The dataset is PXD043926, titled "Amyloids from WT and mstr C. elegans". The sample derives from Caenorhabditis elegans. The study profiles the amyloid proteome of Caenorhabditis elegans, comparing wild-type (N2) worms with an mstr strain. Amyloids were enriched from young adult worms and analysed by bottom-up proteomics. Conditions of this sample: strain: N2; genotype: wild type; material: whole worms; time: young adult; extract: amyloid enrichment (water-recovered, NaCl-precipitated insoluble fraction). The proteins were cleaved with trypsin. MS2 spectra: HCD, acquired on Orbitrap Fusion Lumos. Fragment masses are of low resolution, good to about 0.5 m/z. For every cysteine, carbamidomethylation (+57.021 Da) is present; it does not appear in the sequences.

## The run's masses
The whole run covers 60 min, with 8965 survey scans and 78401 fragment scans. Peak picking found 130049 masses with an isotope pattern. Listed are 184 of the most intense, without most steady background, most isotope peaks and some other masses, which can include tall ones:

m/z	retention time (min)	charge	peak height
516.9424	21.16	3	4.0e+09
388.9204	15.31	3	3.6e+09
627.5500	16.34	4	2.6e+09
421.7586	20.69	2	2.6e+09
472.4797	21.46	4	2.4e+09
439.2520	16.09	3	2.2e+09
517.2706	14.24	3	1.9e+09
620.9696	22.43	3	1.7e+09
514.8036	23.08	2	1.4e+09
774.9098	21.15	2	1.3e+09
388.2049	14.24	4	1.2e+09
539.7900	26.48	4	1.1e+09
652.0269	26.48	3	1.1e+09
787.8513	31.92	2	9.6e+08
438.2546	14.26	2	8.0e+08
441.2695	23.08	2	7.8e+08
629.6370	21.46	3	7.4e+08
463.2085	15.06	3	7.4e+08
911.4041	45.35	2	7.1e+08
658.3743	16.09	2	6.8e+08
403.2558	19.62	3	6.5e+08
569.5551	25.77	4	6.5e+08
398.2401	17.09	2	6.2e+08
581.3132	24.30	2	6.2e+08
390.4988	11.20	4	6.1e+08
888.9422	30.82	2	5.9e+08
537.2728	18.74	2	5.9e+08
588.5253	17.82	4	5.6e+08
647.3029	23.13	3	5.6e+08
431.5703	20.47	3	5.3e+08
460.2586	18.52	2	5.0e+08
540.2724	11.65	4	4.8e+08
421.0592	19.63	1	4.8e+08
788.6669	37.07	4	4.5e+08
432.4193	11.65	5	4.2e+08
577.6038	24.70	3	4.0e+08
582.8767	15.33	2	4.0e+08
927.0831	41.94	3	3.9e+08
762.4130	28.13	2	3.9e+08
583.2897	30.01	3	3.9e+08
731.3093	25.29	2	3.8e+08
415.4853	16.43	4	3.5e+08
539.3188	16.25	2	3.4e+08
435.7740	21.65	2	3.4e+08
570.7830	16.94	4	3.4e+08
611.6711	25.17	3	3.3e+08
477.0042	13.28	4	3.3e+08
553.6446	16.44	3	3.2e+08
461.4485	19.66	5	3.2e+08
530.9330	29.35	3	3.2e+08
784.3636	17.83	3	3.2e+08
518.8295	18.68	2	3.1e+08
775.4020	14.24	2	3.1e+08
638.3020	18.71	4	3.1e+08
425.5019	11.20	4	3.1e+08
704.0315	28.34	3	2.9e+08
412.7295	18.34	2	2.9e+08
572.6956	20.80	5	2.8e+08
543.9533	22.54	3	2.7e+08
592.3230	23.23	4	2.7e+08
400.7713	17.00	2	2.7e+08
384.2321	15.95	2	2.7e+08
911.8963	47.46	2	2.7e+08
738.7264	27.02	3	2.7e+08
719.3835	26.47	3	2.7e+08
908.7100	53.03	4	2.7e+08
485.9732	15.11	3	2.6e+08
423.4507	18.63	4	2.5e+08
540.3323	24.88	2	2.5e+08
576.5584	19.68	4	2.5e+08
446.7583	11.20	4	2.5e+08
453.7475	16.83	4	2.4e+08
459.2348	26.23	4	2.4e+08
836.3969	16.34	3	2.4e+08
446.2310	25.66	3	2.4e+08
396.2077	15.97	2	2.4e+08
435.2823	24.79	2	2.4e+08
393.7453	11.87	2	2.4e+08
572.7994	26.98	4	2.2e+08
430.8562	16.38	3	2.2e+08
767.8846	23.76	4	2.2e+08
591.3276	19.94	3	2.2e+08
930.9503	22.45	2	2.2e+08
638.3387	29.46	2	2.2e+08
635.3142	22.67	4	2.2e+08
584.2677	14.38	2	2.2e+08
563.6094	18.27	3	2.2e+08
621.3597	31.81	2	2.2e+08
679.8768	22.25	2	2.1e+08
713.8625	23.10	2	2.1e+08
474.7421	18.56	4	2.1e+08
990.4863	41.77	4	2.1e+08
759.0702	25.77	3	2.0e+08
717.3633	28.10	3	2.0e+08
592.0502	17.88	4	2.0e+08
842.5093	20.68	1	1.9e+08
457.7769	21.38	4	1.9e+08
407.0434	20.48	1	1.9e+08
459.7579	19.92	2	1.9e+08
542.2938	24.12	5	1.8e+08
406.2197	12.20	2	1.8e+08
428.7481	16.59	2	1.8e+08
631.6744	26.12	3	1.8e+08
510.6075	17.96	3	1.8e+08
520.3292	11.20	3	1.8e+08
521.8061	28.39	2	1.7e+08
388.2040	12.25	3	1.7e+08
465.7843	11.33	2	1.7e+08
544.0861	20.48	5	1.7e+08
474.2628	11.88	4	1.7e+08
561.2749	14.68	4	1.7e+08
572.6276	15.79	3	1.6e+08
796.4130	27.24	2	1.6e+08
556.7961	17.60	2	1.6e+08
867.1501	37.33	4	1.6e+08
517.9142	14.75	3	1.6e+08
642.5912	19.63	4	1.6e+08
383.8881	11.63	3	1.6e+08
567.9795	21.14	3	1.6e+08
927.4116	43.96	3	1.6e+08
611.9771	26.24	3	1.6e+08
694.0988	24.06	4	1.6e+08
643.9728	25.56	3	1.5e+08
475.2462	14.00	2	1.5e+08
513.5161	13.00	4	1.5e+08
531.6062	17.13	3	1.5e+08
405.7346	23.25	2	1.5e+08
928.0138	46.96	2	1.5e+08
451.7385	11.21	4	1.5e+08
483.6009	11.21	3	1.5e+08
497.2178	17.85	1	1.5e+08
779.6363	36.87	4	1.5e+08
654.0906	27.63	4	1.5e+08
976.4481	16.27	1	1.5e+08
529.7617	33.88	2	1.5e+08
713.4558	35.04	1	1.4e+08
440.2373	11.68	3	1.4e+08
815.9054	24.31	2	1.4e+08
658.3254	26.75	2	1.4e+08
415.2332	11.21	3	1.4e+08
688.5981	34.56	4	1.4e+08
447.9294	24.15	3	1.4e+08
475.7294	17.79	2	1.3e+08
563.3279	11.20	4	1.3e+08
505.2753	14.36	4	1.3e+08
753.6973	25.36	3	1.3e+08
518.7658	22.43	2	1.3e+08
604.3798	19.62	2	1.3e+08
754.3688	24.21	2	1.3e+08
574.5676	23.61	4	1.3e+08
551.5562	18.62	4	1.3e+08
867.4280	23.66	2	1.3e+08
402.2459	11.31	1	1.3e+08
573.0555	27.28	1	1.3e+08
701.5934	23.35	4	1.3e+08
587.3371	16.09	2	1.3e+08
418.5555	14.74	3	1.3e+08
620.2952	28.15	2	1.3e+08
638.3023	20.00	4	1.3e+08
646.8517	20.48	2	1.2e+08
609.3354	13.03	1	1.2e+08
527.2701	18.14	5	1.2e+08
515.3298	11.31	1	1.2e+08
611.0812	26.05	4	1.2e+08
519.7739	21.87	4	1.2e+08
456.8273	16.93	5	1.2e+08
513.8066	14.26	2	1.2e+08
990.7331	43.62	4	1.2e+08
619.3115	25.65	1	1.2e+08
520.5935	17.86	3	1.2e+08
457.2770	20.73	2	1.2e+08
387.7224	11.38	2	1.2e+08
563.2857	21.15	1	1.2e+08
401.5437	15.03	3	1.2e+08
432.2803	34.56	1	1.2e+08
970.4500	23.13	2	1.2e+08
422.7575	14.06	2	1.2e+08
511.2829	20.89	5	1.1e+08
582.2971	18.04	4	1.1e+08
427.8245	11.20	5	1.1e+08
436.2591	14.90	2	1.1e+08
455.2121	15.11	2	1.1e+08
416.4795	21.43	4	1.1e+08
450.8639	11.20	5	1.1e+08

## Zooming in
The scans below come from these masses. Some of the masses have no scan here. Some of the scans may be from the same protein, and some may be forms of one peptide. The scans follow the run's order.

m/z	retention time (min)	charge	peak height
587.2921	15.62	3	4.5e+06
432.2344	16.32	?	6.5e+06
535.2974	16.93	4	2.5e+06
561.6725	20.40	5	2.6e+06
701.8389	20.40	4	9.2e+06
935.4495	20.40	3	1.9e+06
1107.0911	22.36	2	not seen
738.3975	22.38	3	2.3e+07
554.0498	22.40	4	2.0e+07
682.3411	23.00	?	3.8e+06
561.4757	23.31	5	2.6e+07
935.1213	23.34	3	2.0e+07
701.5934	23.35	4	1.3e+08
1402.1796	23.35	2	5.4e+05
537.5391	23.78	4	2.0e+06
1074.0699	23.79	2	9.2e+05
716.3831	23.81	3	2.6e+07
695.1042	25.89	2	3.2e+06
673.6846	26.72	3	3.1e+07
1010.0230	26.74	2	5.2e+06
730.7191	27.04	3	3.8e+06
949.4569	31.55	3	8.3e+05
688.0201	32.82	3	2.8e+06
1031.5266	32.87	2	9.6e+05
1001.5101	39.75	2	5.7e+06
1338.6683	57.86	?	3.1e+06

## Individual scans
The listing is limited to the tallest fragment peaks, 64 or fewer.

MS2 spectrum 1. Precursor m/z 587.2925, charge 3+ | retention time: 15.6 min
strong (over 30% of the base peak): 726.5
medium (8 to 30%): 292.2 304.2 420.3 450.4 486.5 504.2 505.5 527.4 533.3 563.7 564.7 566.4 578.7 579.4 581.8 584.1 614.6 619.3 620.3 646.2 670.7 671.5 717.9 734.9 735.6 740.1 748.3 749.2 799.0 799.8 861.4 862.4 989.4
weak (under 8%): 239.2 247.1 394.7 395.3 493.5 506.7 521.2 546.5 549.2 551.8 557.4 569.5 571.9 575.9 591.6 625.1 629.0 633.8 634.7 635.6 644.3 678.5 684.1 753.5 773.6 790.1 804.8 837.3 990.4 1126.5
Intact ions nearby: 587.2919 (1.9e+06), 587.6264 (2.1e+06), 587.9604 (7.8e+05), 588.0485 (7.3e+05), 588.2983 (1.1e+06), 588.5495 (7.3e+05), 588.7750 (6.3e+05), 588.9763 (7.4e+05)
Assignment: YKQLTHQLEDAEER
Chance of being right: 0.99
Could also be: none close
Protein: Myosin-4 (unc-54, P02566)
Fragment matches: 304.2 y2; 504.2 y4; 619.3 y5; 748.3 y6; 861.4 y7; 989.4 y8; 1126.5 y9; 563.7 y9^2; 614.6 y10^2; 670.7 y11^2; 734.9 y12^2; 799.0 y13^2; 292.2 b2; 420.3 b3; 450.4 b7^2; 629.0 b10^2; 486.5 y8-18^2 or b12^3; 533.3 b4 or y13^3; 620.3 y5 13C; 749.2 y6 13C; 862.4 y7 13C; 990.4 y8 13C

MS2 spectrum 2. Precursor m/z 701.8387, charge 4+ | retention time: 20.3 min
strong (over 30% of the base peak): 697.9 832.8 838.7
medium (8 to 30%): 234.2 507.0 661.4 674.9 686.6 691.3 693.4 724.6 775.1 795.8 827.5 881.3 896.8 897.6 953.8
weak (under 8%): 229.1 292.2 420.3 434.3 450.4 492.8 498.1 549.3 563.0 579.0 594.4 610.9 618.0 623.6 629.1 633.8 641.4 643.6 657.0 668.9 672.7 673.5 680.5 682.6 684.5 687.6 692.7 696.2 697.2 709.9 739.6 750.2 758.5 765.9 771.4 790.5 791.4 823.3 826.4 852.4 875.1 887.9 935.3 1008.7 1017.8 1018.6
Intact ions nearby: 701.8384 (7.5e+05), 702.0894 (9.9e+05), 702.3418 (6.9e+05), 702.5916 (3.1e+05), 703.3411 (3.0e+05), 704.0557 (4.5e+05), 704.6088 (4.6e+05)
Assignment: YKQLTHQLEDAEERADQAEN[Deamidated]SLSK
Chance of being right: 0.95
Could also be: none close
Protein: Myosin-4 (unc-54, P02566)
Fragment matches: 234.2 y2; 434.3 y4; 549.3 y5; 674.9 y12^2; 739.6 y13^2; 775.1 y14^2; 832.8 y15^2; 896.8 y16^2; 953.8 y17^2; 724.6 y19^3; 795.8 y21^3; 838.7 y22^3; 292.2 b2; 420.3 b3; 771.4 b6; 507.0 b8^2; 661.4 y6-17

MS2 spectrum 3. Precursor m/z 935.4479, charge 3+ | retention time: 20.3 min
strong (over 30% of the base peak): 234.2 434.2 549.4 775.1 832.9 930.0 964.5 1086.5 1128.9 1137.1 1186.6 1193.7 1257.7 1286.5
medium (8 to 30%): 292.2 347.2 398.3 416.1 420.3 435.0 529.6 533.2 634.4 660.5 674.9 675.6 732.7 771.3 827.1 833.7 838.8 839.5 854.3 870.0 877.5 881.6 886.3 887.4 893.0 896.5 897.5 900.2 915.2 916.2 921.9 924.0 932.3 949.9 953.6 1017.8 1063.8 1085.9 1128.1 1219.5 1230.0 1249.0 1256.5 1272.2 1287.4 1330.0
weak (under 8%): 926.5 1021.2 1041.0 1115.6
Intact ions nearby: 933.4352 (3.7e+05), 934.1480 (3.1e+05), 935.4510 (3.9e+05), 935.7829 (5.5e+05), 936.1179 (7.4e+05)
Same neutral mass as scan 2, at another charge and at about the same time. Shared peaks include that scan's y2, y4, y5, y12^2, y14^2, y15^2, y17^2 and y22^3.
Assignment: YKQLTHQLEDAEERADQAEN[Deamidated]SLSK
Chance of being right: 0.98
Could also be: none close
Protein: Myosin-4 (unc-54, P02566)
Fragment matches: 234.2 y2; 347.2 y3; 434.2 y4; 549.4 y5; 877.5 y8; 1219.5 y11; 674.9 y12^2; 775.1 y14^2; 832.9 y15^2; 953.6 y17^2; 1017.8 y18^2; 1085.9 y19^2; 838.8 y22^3; 292.2 b2; 420.3 b3; 533.2 b4; 634.4 b5; 771.3 b6; 1256.5 b10; 964.5 b16^2; 1128.9 b19^2; 1230.0 b21^2; 1286.5 b22^2; 1330.0 b23^2

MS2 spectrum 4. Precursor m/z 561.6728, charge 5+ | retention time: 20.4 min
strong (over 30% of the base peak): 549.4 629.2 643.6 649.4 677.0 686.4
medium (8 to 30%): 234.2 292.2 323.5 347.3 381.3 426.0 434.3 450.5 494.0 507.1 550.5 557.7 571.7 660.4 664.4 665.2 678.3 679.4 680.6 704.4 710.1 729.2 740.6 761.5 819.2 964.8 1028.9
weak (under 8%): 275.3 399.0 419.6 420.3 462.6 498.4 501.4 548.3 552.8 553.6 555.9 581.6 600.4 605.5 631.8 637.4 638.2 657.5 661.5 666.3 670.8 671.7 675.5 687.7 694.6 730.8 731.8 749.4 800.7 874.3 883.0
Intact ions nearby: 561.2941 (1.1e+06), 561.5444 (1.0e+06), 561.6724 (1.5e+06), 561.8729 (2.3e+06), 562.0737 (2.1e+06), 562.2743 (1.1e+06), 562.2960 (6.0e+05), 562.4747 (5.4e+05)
The same neutral mass as scan 2, in a different charge state and at about the same time. Shared peaks include that scan's b2, b3, b8^2, y2, y4 and y5.
Assignment: YKQLTHQLEDAEERADQAEN[Deamidated]SLSK
Chance of being right: 0.75
Could also be: YKQLTHQ[Deamidated]LEDAEERADQAENSLSK (confidence 0.10)
Protein: Myosin-4 (unc-54, P02566), if the peptide is right
Fragment matches (best match): 234.2 y2; 347.3 y3; 434.3 y4; 549.4 y5; 678.3 y6; 749.4 y7; 292.2 b2; 420.3 b3; 507.1 b8^2; 571.7 b9^2; 629.2 b10^2; 664.4 b11^2; 729.2 b12^2; 964.8 b16^2; 643.6 b16^3; 1028.9 b17^2; 686.4 b17^3; 660.4 y6-18; 450.5 b7^2 or y12^3; 550.5 y5 13C; 661.5 y6-18 13C; 679.4 y6 13C

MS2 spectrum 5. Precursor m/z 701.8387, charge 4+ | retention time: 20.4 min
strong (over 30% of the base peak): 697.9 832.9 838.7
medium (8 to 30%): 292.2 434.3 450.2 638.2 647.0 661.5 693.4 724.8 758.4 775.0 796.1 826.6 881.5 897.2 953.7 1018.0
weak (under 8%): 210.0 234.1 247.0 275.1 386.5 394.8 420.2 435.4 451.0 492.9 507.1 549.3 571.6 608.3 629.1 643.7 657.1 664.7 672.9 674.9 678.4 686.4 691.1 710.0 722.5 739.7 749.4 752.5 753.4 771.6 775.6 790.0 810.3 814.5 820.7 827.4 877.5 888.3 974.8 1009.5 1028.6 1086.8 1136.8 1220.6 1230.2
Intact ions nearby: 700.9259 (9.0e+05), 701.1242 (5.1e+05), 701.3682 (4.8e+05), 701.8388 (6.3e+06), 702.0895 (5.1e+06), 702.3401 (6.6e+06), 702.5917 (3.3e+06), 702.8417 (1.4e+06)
Same precursor as scan 2 and at about the same time. Shared peaks include scan 2's y12^2, y13^2, y14^2, y16^2, y17^2, y19^3, y21^3 and y22^3.
Assignment: YKQLTHQLEDAEERADQAEN[Deamidated]SLSK
Chance of being right: 0.95
Could also be: none close
Protein: Myosin-4 (unc-54, P02566)
Fragment matches: 234.1 y2; 434.3 y4; 549.3 y5; 678.4 y6; 749.4 y7; 877.5 y8; 674.9 y12^2; 739.7 y13^2; 775.0 y14^2; 897.2 y16^2; 953.7 y17^2; 1018.0 y18^2; 724.8 y19^3; 1136.8 y20^2; 758.4 y20^3; 796.1 y21^3; 838.7 y22^3; 292.2 b2; 420.2 b3; 771.6 b6; 1028.6 b17^2; 661.5 y6-17; 450.2 b7^2 or y12^3; 881.5 b7-18 or y23^3; 435.4 y4 13C

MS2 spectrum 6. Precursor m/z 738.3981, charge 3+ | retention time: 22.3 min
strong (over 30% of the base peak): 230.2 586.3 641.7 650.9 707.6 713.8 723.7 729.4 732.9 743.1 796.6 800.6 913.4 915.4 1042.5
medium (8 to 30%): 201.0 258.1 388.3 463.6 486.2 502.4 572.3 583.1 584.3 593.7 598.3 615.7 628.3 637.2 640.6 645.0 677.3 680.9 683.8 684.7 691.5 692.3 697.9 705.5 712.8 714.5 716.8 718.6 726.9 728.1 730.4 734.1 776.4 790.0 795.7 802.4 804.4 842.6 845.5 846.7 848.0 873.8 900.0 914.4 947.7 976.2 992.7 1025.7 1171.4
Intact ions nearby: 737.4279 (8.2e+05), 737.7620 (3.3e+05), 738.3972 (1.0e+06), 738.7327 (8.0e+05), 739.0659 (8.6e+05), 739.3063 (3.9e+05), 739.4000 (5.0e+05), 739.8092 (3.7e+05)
Assignment: TQKKQVEEAEELANLNLQK
Chance of being right: 0.99
Could also be: none close
Protein: Myosin-4 (unc-54, P02566)
Fragment matches: 388.3 y3; 502.4 y4; 615.7 y5; 729.4 y6; 992.7 y17^2; 230.2 b2; 842.6 b7; 650.9 b11^2; 707.6 b12^2; 743.1 b13^2; 486.2 b4 or b8^2; 586.3 y10^2 or b10^2; 800.6 y7 or y14^2; 913.4 b16^2 or y8; 1042.5 y9 or b9; 730.4 y6 13C

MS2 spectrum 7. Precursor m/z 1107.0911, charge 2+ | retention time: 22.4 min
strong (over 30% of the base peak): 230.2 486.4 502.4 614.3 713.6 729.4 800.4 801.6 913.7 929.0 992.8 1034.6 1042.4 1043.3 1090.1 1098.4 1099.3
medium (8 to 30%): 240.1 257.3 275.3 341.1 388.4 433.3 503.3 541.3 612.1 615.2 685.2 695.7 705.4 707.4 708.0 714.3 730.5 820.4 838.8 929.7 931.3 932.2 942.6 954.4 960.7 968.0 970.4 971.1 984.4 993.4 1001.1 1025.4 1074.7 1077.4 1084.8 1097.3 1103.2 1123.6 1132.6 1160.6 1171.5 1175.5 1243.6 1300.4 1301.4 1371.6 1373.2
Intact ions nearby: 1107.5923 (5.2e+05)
The same neutral mass as scan 6, in a different charge state and at about the same time. Shared peaks include that scan's b2, y3, y4, y6 and y17^2.
Assignment: TQKKQVEEAEELANLNLQK
Chance of being right: 0.99
Could also be: none close
Protein: Myosin-4 (unc-54, P02566)
Fragment matches: 275.3 y2; 388.4 y3; 502.4 y4; 729.4 y6; 800.4 y7; 1371.6 y12; 992.8 y17^2; 230.2 b2; 486.4 b4; 614.3 b5; 713.6 b6; 1300.4 b11; 257.3 y2-18; 341.1 b3-17; 954.4 b8-17; 913.7 y8 or b16^2; 1042.4 y9 or b9; 1171.5 y10 or b10; 1098.4 precursor-18^2; 503.3 y4 13C; 730.5 y6 13C

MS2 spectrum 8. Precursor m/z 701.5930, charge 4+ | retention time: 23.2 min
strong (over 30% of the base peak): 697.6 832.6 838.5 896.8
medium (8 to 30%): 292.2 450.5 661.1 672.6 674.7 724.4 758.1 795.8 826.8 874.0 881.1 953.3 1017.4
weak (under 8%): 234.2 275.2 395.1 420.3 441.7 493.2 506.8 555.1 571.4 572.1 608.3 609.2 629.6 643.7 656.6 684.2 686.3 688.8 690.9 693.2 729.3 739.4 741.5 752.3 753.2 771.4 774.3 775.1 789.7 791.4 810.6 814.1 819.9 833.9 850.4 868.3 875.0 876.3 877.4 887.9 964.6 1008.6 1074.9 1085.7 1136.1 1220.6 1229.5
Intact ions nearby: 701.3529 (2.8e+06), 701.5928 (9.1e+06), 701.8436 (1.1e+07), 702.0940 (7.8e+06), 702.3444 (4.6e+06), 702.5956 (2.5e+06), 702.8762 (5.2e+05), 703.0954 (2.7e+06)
Against scan 3, the neutral mass is about 0.98 Da lighter. The peaks in common include scan 3's b6, b16^2, y2, y12^2, y17^2, y18^2, y19^2 and y22^3.
Assignment: YKQLTHQLEDAEERADQAENSLSK
Chance of being right: 0.99
Could also be: none close
Protein: Myosin-4 (unc-54, P02566)
Fragment matches: 234.2 y2; 674.7 y12^2; 774.3 y14^2; 896.8 y16^2; 953.3 y17^2; 1017.4 y18^2; 1085.7 y19^2; 724.4 y19^3; 1136.1 y20^2; 758.1 y20^3; 795.8 y21^3; 838.5 y22^3; 292.2 b2; 420.3 b3; 771.4 b6; 450.5 b7^2; 964.6 b16^2

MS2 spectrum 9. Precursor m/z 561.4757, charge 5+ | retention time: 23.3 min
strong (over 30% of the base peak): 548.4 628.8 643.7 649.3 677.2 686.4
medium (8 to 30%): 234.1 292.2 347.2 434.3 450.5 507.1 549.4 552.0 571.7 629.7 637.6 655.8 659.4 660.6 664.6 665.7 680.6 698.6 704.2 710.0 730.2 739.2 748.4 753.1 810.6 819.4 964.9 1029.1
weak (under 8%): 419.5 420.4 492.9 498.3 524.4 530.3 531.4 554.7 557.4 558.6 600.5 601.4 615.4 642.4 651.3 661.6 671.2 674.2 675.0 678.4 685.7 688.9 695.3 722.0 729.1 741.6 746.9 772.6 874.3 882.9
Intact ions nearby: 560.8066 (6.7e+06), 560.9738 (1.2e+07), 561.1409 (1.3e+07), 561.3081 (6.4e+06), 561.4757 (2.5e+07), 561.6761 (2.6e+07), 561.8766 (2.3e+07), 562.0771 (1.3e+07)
Same neutral mass as scan 8, at another charge and at about the same time. The peaks in common include that scan's b2, b3, b7^2, b16^2, y2 and y12^2.
Assignment: YKQLTHQLEDAEERADQAENSLSK
Chance of being right: 0.99
Could also be: none close
Protein: Myosin-4 (unc-54, P02566)
Fragment matches: 234.1 y2; 347.2 y3; 434.3 y4; 548.4 y5; 677.2 y6; 748.4 y7; 674.2 y12^2; 739.2 y13^2; 292.2 b2; 420.4 b3; 450.5 b7^2; 507.1 b8^2; 571.7 b9^2; 628.8 b10^2; 664.6 b11^2; 729.1 b12^2; 964.9 b16^2; 643.7 b16^3; 686.4 b17^3; 710.0 b18^3; 530.3 y5-18; 531.4 y5-17; 659.4 y6-18; 549.4 y5 13C

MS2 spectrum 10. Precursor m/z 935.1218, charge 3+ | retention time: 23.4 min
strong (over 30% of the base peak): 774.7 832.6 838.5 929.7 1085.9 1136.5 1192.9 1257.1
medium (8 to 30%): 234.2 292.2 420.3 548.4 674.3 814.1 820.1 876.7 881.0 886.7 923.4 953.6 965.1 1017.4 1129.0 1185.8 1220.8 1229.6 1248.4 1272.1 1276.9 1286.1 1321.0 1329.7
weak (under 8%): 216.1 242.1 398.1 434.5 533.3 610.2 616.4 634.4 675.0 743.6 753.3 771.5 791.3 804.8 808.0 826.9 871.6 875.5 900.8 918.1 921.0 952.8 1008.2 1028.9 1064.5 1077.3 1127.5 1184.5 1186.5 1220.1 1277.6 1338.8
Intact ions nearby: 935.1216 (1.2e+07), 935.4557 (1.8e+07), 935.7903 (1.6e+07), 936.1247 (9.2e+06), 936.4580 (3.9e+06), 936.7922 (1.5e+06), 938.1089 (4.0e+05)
Same neutral mass as scan 8, at another charge and at about the same time. Recurring here: scan 8's b6, y2, y12^2, y14^2, y18^2, y19^2, y20^2 and y22^3.
Assignment: YKQLTHQLEDAEERADQAENSLSK
Chance of being right: 0.99
Could also be: none close
Protein: Myosin-4 (unc-54, P02566)
Fragment matches: 234.2 y2; 548.4 y5; 876.7 y8; 674.3 y12^2; 774.7 y14^2; 1017.4 y18^2; 1085.9 y19^2; 1136.5 y20^2; 1192.9 y21^2; 838.5 y22^3; 1321.0 y23^2; 292.2 b2; 420.3 b3; 533.3 b4; 634.4 b5; 771.5 b6; 1129.0 b19^2; 1185.8 b20^2; 820.1 b21^3; 886.7 b23^3; 216.1 y2-18; 616.4 b5-18; 1220.1 b21-18^2; 1276.9 b22-18^2

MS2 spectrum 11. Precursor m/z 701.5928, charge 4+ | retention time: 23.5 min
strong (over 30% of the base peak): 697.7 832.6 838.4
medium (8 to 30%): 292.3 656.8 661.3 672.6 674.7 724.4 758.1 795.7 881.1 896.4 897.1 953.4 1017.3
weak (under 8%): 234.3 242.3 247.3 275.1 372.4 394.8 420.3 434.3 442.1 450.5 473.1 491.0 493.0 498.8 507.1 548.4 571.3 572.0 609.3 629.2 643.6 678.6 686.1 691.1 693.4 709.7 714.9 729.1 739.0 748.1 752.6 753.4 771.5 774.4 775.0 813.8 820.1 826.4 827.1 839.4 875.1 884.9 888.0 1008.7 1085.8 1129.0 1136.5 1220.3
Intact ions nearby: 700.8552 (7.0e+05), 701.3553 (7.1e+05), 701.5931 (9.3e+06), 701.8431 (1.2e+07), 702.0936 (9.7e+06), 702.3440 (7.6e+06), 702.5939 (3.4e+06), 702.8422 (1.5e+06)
The same neutral mass as scan 9, at another charge and at about the same time. Recurring here: scan 9's b2, b3, b12^2, y2, y4, y5, y12^2 and y13^2.
Assignment: YKQLTHQLEDAEERADQAENSLSK
Chance of being right: 0.99
Could also be: none close
Protein: Myosin-4 (unc-54, P02566)
Fragment matches: 234.3 y2; 434.3 y4; 548.4 y5; 674.7 y12^2; 739.0 y13^2; 774.4 y14^2; 896.4 y16^2; 953.4 y17^2; 1017.3 y18^2; 724.4 y19^3; 758.1 y20^3; 795.7 y21^3; 838.4 y22^3; 881.1 y23^3; 292.3 b2; 420.3 b3; 771.5 b6; 729.1 b12^2; 753.4 b6-18

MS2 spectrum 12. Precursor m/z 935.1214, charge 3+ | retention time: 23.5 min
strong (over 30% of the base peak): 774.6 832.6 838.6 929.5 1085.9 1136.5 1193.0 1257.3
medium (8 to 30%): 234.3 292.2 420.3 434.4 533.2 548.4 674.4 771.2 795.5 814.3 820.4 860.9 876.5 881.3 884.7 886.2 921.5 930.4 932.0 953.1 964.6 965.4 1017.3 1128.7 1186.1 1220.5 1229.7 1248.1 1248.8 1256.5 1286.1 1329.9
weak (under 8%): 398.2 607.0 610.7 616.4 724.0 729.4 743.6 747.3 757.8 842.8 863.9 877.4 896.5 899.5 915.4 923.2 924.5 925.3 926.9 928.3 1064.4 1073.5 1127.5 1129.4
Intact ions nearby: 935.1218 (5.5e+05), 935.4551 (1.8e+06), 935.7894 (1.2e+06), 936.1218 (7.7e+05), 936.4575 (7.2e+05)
Same neutral mass as scan 9, in a different charge state and at about the same time. Recurring here: that scan's b2, b3, b16^2, y2, y4, y5 and y12^2.
Assignment: YKQLTHQLEDAEERADQAENSLSK
Chance of being right: 0.99
Could also be: none close
Protein: Myosin-4 (unc-54, P02566)
Fragment matches: 234.3 y2; 434.4 y4; 548.4 y5; 876.5 y8; 674.4 y12^2; 774.6 y14^2; 896.5 y16^2; 953.1 y17^2; 1017.3 y18^2; 1085.9 y19^2; 1136.5 y20^2; 757.8 y20^3; 1193.0 y21^2; 795.5 y21^3; 838.6 y22^3; 292.2 b2; 420.3 b3; 533.2 b4; 771.2 b6; 899.5 b7; 964.6 b16^2; 1128.7 b19^2; 1286.1 b22^2; 616.4 b5-18; 1256.5 b10 or y22^2; 929.5 precursor-18^3

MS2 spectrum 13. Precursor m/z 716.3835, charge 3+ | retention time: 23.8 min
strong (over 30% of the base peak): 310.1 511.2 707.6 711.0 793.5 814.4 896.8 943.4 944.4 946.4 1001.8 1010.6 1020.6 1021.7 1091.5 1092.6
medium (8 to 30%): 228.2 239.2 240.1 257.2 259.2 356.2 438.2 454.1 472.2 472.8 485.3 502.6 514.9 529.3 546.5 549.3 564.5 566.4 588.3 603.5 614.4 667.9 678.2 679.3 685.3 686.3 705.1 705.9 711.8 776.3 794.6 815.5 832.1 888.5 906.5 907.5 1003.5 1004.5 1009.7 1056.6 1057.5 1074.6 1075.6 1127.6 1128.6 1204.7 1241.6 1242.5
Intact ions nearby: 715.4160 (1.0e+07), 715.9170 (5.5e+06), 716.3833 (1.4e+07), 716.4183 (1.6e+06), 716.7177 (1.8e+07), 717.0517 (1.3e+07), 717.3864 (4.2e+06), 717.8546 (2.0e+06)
Assignment: KQVEEAEELANLNLQKYK
Chance of being right: 0.99
Could also be: none close
Protein: Myosin-4 (unc-54, P02566)
Fragment matches: 310.1 y2; 438.2 y3; 566.4 y4; 679.3 y5; 793.5 y6; 906.5 y7; 1020.6 y8; 1091.5 y9; 546.5 y9^2; 1204.7 y10; 832.1 y14^2; 896.8 y15^2; 946.4 y16^2; 257.2 b2; 356.2 b3; 485.3 b4; 614.4 b5; 685.3 b6; 814.4 b7; 943.4 b8; 472.2 b8^2; 1056.6 b9; 1127.6 b10; 564.5 b10^2; 1241.6 b11; 549.3 y4-17; 888.5 y7-18; 1074.6 y9-17; 239.2 b2-18; 240.1 b2-17; 686.3 b6 13C; 794.6 y6 13C; 907.5 y7 13C; 944.4 b8 13C; 1057.5 b9 13C; 1075.6 y9-17 13C

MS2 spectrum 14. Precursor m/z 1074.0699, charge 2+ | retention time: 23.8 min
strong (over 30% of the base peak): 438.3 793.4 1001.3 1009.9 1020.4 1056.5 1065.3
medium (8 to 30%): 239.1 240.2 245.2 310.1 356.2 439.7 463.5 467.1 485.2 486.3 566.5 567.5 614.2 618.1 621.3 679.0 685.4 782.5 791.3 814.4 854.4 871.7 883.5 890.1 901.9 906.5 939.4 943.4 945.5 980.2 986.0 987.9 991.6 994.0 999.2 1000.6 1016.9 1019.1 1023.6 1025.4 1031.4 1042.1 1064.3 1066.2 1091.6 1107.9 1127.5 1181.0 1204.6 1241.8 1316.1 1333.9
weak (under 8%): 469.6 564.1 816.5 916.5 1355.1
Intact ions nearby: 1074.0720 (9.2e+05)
The same neutral mass as scan 13, in a different charge state and at about the same time. Shared peaks include scan 13's y2, y3, y4, y6, y7, y8, y9 and y10.
Assignment: KQVEEAEELANLNLQKYK
Chance of being right: 0.99
Could also be: none close
Protein: Myosin-4 (unc-54, P02566)
Fragment matches: 310.1 y2; 438.3 y3; 566.5 y4; 793.4 y6; 906.5 y7; 1020.4 y8; 1091.6 y9; 1204.6 y10; 1333.9 y11; 1009.9 y17^2; 356.2 b3; 485.2 b4; 614.2 b5; 685.4 b6; 814.4 b7; 943.4 b8; 1056.5 b9; 1127.5 b10; 564.1 b10^2; 239.1 b2-18; 240.2 b2-17; 467.1 b4-18; 1001.3 b17^2 or y17-18^2; 1065.3 precursor-18^2

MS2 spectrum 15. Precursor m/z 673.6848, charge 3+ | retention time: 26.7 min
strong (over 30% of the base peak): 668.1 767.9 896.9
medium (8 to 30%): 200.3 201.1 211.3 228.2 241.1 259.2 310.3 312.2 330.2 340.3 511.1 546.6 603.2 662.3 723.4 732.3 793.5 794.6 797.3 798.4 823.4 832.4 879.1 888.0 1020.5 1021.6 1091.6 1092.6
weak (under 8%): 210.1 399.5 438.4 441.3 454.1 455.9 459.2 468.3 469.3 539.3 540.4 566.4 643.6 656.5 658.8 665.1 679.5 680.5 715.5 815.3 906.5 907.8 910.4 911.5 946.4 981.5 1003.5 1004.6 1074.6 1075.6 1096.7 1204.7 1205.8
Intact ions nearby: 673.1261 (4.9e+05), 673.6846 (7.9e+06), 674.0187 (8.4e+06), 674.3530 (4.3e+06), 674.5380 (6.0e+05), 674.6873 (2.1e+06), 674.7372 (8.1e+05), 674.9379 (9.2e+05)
Relative to scan 14, the neutral mass is about 128.09 Da lighter. Shared peaks include scan 14's y2, y3, y4, y6, y7, y8, y9 and y10. Shifted by that mass: scan 14's b3 to 228.2 (b2 here), b8 to 815.3 (b7 here).
Assignment: QVEEAEELANLNLQKYK
Chance of being right: 0.99
Could also be: none close
Protein: Myosin-4 (unc-54, P02566)
Fragment matches: 310.3 y2; 438.4 y3; 566.4 y4; 679.5 y5; 793.5 y6; 906.5 y7; 1020.5 y8; 511.1 y8^2; 1091.6 y9; 546.6 y9^2; 1204.7 y10; 603.2 y10^2; 732.3 y12^2; 832.4 y14^2; 896.9 y15^2; 228.2 b2; 815.3 b7; 1074.6 y9-17; 210.1 b2-18; 468.3 b4-18; 469.3 b4-17; 539.3 b5-18; 797.3 b7-18; 910.4 b8-18; 455.9 b8-18^2; 981.5 b9-18; 340.3 b3-17 or y5^2; 794.6 y6 13C; 911.5 b8-18 13C; 1021.6 y8 13C; 1092.6 y9 13C; 1205.8 y10 13C

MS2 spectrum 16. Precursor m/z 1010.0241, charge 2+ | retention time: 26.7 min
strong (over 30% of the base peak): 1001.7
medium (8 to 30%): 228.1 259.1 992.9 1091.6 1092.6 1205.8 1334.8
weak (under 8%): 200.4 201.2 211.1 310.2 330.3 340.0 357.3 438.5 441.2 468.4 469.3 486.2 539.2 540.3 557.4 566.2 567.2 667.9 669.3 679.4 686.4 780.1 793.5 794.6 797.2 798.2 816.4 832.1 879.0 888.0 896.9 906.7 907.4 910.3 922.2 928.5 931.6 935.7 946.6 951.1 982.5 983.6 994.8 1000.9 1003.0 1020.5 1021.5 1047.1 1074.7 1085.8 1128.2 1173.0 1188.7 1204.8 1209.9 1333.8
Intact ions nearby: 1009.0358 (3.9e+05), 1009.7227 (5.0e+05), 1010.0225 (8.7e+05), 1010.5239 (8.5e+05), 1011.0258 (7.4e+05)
Same neutral mass as scan 15, in a different charge state and at about the same time. Shared peaks include scan 15's y3, y4, y5, y6, y7, y8, y9 and y10.
Assignment: QVEEAEELANLNLQKYK
Chance of being right: 0.99
Could also be: none close
Protein: Myosin-4 (unc-54, P02566)
Fragment matches: 310.2 y2; 438.5 y3; 566.2 y4; 679.4 y5; 793.5 y6; 906.7 y7; 1020.5 y8; 1091.6 y9; 1204.8 y10; 1333.8 y11; 228.1 b2; 357.3 b3; 486.2 b4; 557.4 b5; 686.4 b6; 928.5 b8; 211.1 b2-17; 468.4 b4-18; 539.2 b5-18; 540.3 b5-17; 669.3 b6-17; 982.5 b9-17; 794.6 y6 13C

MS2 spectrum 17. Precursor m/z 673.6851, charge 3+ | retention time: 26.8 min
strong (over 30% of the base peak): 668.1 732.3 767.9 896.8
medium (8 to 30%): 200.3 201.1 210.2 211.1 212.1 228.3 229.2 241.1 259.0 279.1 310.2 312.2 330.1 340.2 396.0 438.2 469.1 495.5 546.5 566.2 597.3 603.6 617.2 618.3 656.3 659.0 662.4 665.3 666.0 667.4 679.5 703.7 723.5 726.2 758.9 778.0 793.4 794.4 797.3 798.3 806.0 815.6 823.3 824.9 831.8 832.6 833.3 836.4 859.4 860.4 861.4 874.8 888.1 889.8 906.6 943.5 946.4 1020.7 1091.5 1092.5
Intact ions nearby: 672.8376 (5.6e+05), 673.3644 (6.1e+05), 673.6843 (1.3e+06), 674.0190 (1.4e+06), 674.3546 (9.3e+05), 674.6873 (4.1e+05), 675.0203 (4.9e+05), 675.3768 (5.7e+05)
Same neutral mass as scan 16, at another charge and at about the same time. The peaks in common include scan 16's y2, y3, y4, y5, y6, y7, y8 and y9.
Assignment: QVEEAEELANLNLQKYK
Chance of being right: 0.99
Could also be: none close
Protein: Myosin-4 (unc-54, P02566)
Fragment matches: 310.2 y2; 438.2 y3; 566.2 y4; 679.5 y5; 793.4 y6; 906.6 y7; 1020.7 y8; 1091.5 y9; 546.5 y9^2; 667.4 y11^2; 732.3 y12^2; 767.9 y13^2; 896.8 y15^2; 946.4 y16^2; 228.3 b2; 210.2 b2-18; 797.3 b7-18; 340.2 b3-17 or y5^2; 798.3 b7-18 13C; 1092.5 y9 13C

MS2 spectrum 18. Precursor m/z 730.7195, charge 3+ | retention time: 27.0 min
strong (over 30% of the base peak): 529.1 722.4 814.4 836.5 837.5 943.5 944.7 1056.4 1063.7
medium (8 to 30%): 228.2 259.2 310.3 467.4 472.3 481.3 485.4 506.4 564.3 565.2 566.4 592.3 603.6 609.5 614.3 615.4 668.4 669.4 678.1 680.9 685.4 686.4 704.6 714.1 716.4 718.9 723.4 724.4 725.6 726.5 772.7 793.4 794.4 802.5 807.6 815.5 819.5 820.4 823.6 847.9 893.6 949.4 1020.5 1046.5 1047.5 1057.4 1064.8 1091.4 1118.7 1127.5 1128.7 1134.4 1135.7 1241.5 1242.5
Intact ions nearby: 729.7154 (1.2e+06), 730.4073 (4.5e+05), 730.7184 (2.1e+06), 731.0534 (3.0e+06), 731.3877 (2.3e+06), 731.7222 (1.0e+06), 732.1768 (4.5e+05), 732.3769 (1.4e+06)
Against scan 13, this peptide measures about 43.01 Da heavier. Shared peaks include scan 13's b7, b8, b8^2, b9, b10, b10^2, b11 and y2. Moved by the same mass: scan 13's y3 to 481.3, y4 to 609.5, y5 to 722.4, y6 to 836.5, y7 to 949.4.
Assignment: KQVEEAEELANLNLQK[Carbamyl]YK
Chance of being right: 0.90
Could also be: none close
Protein: Myosin-4 (unc-54, P02566)
Fragment matches: 310.3 y2; 481.3 y3; 609.5 y4; 722.4 y5; 836.5 y6; 949.4 y7; 1063.7 y8; 485.4 b4; 614.3 b5; 685.4 b6; 814.4 b7; 943.5 b8; 472.3 b8^2; 1056.4 b9; 529.1 b9^2; 1127.5 b10; 564.3 b10^2; 1241.5 b11; 678.1 b12^2; 592.3 y4-17; 819.5 y6-17; 467.4 b4-18; 668.4 b6-17; 723.4 y5 13C; 815.5 b7 13C; 837.5 y6 13C; 1057.4 b9 13C; 1064.8 y8 13C; 1128.7 b10 13C; 1242.5 b11 13C

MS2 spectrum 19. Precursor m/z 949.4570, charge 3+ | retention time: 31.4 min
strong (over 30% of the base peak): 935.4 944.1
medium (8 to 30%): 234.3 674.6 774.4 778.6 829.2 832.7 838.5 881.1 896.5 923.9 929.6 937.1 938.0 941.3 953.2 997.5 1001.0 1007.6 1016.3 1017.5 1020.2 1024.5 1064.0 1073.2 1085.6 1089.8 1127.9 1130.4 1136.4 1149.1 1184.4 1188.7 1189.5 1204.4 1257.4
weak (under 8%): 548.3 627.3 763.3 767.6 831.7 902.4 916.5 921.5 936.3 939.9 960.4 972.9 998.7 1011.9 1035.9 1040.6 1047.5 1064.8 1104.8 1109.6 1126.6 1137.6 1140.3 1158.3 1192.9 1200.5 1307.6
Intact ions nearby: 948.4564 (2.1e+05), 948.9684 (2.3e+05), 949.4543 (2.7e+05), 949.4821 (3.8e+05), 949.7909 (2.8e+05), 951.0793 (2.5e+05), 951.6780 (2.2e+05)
Assignment: YK[Carbamyl]QLTHQLEDAEERADQAENSLSK
Chance of being right: 0.35
Could also be: none close
Protein: Myosin-4 (unc-54, P02566), if the peptide is right
Fragment matches: 234.3 y2; 548.3 y5; 674.6 y12^2; 774.4 y14^2; 896.5 y16^2; 953.2 y17^2; 1136.4 y20^2; 1192.9 y21^2; 1200.5 y11-18; 1085.6 y19^2 or b18^2

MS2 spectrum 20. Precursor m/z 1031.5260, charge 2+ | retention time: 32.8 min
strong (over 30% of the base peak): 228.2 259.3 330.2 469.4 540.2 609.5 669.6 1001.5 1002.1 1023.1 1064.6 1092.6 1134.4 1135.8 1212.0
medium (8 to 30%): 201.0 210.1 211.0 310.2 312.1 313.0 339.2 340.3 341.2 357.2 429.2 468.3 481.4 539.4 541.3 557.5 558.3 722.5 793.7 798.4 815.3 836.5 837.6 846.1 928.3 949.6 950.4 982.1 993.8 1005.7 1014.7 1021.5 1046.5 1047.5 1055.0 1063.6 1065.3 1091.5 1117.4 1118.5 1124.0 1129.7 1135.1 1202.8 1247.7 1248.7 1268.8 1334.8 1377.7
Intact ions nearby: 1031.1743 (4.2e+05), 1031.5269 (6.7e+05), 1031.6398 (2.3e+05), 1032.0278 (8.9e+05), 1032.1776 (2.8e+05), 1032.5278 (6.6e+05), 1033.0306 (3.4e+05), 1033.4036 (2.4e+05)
Relative to scan 16, the neutral mass is about 43.00 Da heavier. The peaks in common include that scan's b2, b3, b5, b8 and y2. Shifted by that mass: that scan's y3 to 481.4, y4 to 609.5, y5 to 722.5, y6 to 836.5, y7 to 949.6.
Assignment: QVEEAEELANLNLQK[Carbamyl]YK
Chance of being right: 0.90
Could also be: none close
Protein: Myosin-4 (unc-54, P02566)
Fragment matches: 310.2 y2; 481.4 y3; 609.5 y4; 722.5 y5; 836.5 y6; 949.6 y7; 1063.6 y8; 1134.4 y9; 1247.7 y10; 228.2 b2; 357.2 b3; 557.5 b5; 815.3 b7; 928.3 b8; 210.1 b2-18; 211.0 b2-17; 339.2 b3-18; 340.3 b3-17; 468.3 b4-18; 469.4 b4-17; 539.4 b5-18; 540.2 b5-17; 798.4 b7-17; 837.6 y6 13C

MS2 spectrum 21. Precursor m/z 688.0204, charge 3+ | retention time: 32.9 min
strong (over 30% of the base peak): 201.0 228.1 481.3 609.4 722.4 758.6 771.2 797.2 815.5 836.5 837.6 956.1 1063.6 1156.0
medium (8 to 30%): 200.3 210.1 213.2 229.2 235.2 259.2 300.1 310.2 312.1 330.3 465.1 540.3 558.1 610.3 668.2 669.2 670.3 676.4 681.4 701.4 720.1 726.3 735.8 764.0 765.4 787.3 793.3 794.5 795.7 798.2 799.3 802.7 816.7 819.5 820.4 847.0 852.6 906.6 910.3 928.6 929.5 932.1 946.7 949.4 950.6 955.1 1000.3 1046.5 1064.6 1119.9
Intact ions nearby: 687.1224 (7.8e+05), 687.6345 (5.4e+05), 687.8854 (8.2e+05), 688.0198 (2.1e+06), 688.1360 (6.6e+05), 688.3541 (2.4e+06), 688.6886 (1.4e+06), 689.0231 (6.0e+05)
The same neutral mass as scan 20, at another charge and at about the same time. Shared peaks include scan 20's b2, y2, y3, y4, y5, y6 and y8.
Assignment: QVEEAEELANLNLQK[Carbamyl]YK
Chance of being right: 0.90
Could also be: none close
Protein: Myosin-4 (unc-54, P02566)
Fragment matches: 310.2 y2; 481.3 y3; 609.4 y4; 722.4 y5; 836.5 y6; 1063.6 y8; 228.1 b2; 1046.5 y8-17; 210.1 b2-18; 787.3 a7; 610.3 y4 13C; 837.6 y6 13C; 1064.6 y8 13C

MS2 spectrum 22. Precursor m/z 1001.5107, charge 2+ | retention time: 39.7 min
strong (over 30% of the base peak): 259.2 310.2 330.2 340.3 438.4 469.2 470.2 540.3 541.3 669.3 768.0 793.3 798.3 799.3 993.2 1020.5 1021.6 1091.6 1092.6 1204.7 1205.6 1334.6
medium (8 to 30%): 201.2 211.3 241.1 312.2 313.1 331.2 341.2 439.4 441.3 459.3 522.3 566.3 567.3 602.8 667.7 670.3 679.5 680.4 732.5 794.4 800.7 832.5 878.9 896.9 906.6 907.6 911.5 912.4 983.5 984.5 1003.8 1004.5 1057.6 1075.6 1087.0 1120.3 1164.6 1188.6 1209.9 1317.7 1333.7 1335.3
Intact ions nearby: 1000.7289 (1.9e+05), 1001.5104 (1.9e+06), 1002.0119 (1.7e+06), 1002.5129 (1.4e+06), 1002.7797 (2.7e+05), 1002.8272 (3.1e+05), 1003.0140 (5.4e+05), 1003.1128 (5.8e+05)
Compared with scan 15, the neutral mass is about 17.03 Da lighter. The peaks in common include that scan's y4, y5, y6, y7, y8, y9, y10 and y10^2. Moved by the same mass: scan 15's b2 to 211.3, b7 to 798.3.
Assignment: [Gln->pyro-Glu]-QVEEAEELANLNLQKYK
Chance of being right: 0.99
Could also be: none close
Protein: Myosin-4 (unc-54, P02566)
Fragment matches: 310.2 y2; 438.4 y3; 566.3 y4; 679.5 y5; 793.3 y6; 906.6 y7; 1020.5 y8; 1091.6 y9; 1204.7 y10; 602.8 y10^2; 1333.7 y11; 667.7 y11^2; 211.3 b2; 340.3 b3; 469.2 b4; 540.3 b5; 669.3 b6; 798.3 b7; 911.5 b8; 522.3 b5-18; 312.2 a3; 441.3 a4; 439.4 y3 13C; 470.2 b4 13C; 541.3 b5 13C; 567.3 y4 13C; 670.3 b6 13C; 680.4 y5 13C; 794.4 y6 13C; 799.3 b7 13C; 912.4 b8 13C

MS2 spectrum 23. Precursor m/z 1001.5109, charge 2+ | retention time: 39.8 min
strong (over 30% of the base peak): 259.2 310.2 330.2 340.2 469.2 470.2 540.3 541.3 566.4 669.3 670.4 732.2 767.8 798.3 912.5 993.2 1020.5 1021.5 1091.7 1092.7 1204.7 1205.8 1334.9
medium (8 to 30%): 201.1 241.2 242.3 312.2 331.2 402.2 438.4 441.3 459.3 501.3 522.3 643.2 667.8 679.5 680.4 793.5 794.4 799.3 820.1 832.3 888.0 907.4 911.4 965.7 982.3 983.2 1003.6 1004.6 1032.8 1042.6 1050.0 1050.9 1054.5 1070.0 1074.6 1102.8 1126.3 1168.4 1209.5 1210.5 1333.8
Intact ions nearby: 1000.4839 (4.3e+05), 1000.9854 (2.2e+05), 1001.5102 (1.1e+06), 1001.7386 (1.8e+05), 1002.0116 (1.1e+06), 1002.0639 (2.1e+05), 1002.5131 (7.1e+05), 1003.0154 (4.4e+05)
Same precursor as scan 22 and at about the same time. Shared peaks include that scan's y3, y4, y5, y6, y8, y9, y10 and y11.
Assignment: [Gln->pyro-Glu]-QVEEAEELANLNLQKYK
Chance of being right: 0.99
Could also be: none close
Protein: Myosin-4 (unc-54, P02566)
Fragment matches: 310.2 y2; 438.4 y3; 566.4 y4; 679.5 y5; 793.5 y6; 1020.5 y8; 1091.7 y9; 1204.7 y10; 1333.8 y11; 732.2 y12^2; 340.2 b3; 469.2 b4; 540.3 b5; 669.3 b6; 798.3 b7; 911.4 b8; 982.3 b9; 1209.5 b11; 1003.6 y8-17; 1074.6 y9-17; 522.3 b5-18; 312.2 a3; 441.3 a4; 470.2 b4 13C; 541.3 b5 13C; 670.4 b6 13C; 794.4 y6 13C; 799.3 b7 13C; 1004.6 y8-17 13C

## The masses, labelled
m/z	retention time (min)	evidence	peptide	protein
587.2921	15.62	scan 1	YKQLTHQLEDAEER	unc-54
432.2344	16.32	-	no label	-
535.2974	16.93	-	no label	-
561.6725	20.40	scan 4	YKQLTHQLEDAEERADQAEN[Deamidated]SLSK (uncertain)	unc-54, if the peptide is right
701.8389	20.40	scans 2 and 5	YKQLTHQLEDAEERADQAEN[Deamidated]SLSK	unc-54
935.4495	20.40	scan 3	YKQLTHQLEDAEERADQAEN[Deamidated]SLSK	unc-54
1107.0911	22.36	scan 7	TQKKQVEEAEELANLNLQK	unc-54
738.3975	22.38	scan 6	TQKKQVEEAEELANLNLQK	unc-54
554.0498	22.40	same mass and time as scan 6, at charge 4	TQKKQVEEAEELANLNLQK	unc-54
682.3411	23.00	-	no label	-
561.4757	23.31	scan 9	YKQLTHQLEDAEERADQAENSLSK	unc-54
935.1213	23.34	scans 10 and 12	YKQLTHQLEDAEERADQAENSLSK	unc-54
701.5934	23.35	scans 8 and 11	YKQLTHQLEDAEERADQAENSLSK	unc-54
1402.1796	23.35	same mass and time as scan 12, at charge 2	YKQLTHQLEDAEERADQAENSLSK	unc-54
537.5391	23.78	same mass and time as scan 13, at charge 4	KQVEEAEELANLNLQKYK	unc-54
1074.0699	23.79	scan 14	KQVEEAEELANLNLQKYK	unc-54
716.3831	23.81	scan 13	KQVEEAEELANLNLQKYK	unc-54
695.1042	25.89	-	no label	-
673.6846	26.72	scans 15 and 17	QVEEAEELANLNLQKYK	unc-54
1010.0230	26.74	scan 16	QVEEAEELANLNLQKYK	unc-54
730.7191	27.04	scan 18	KQVEEAEELANLNLQK[Carbamyl]YK	unc-54
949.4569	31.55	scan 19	YK[Carbamyl]QLTHQLEDAEERADQAENSLSK (only a guess)	unc-54, if the peptide is right
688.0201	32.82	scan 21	QVEEAEELANLNLQK[Carbamyl]YK	unc-54
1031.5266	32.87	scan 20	QVEEAEELANLNLQK[Carbamyl]YK	unc-54
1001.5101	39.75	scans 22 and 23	[Gln->pyro-Glu]-QVEEAEELANLNLQKYK	unc-54
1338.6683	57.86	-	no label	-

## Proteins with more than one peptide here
- Scans 1, 2, 3, 5, 6, 7, 8, 9, 10, 11, 12, 13, 14, 15, 16, 17, 18, 20, 21, 22 and 23: 5 peptides of Myosin-4 (unc-54, P02566). These scans cover residues 1886-1928 of its 1963 residues. Scans 4 and 19 may belong here too.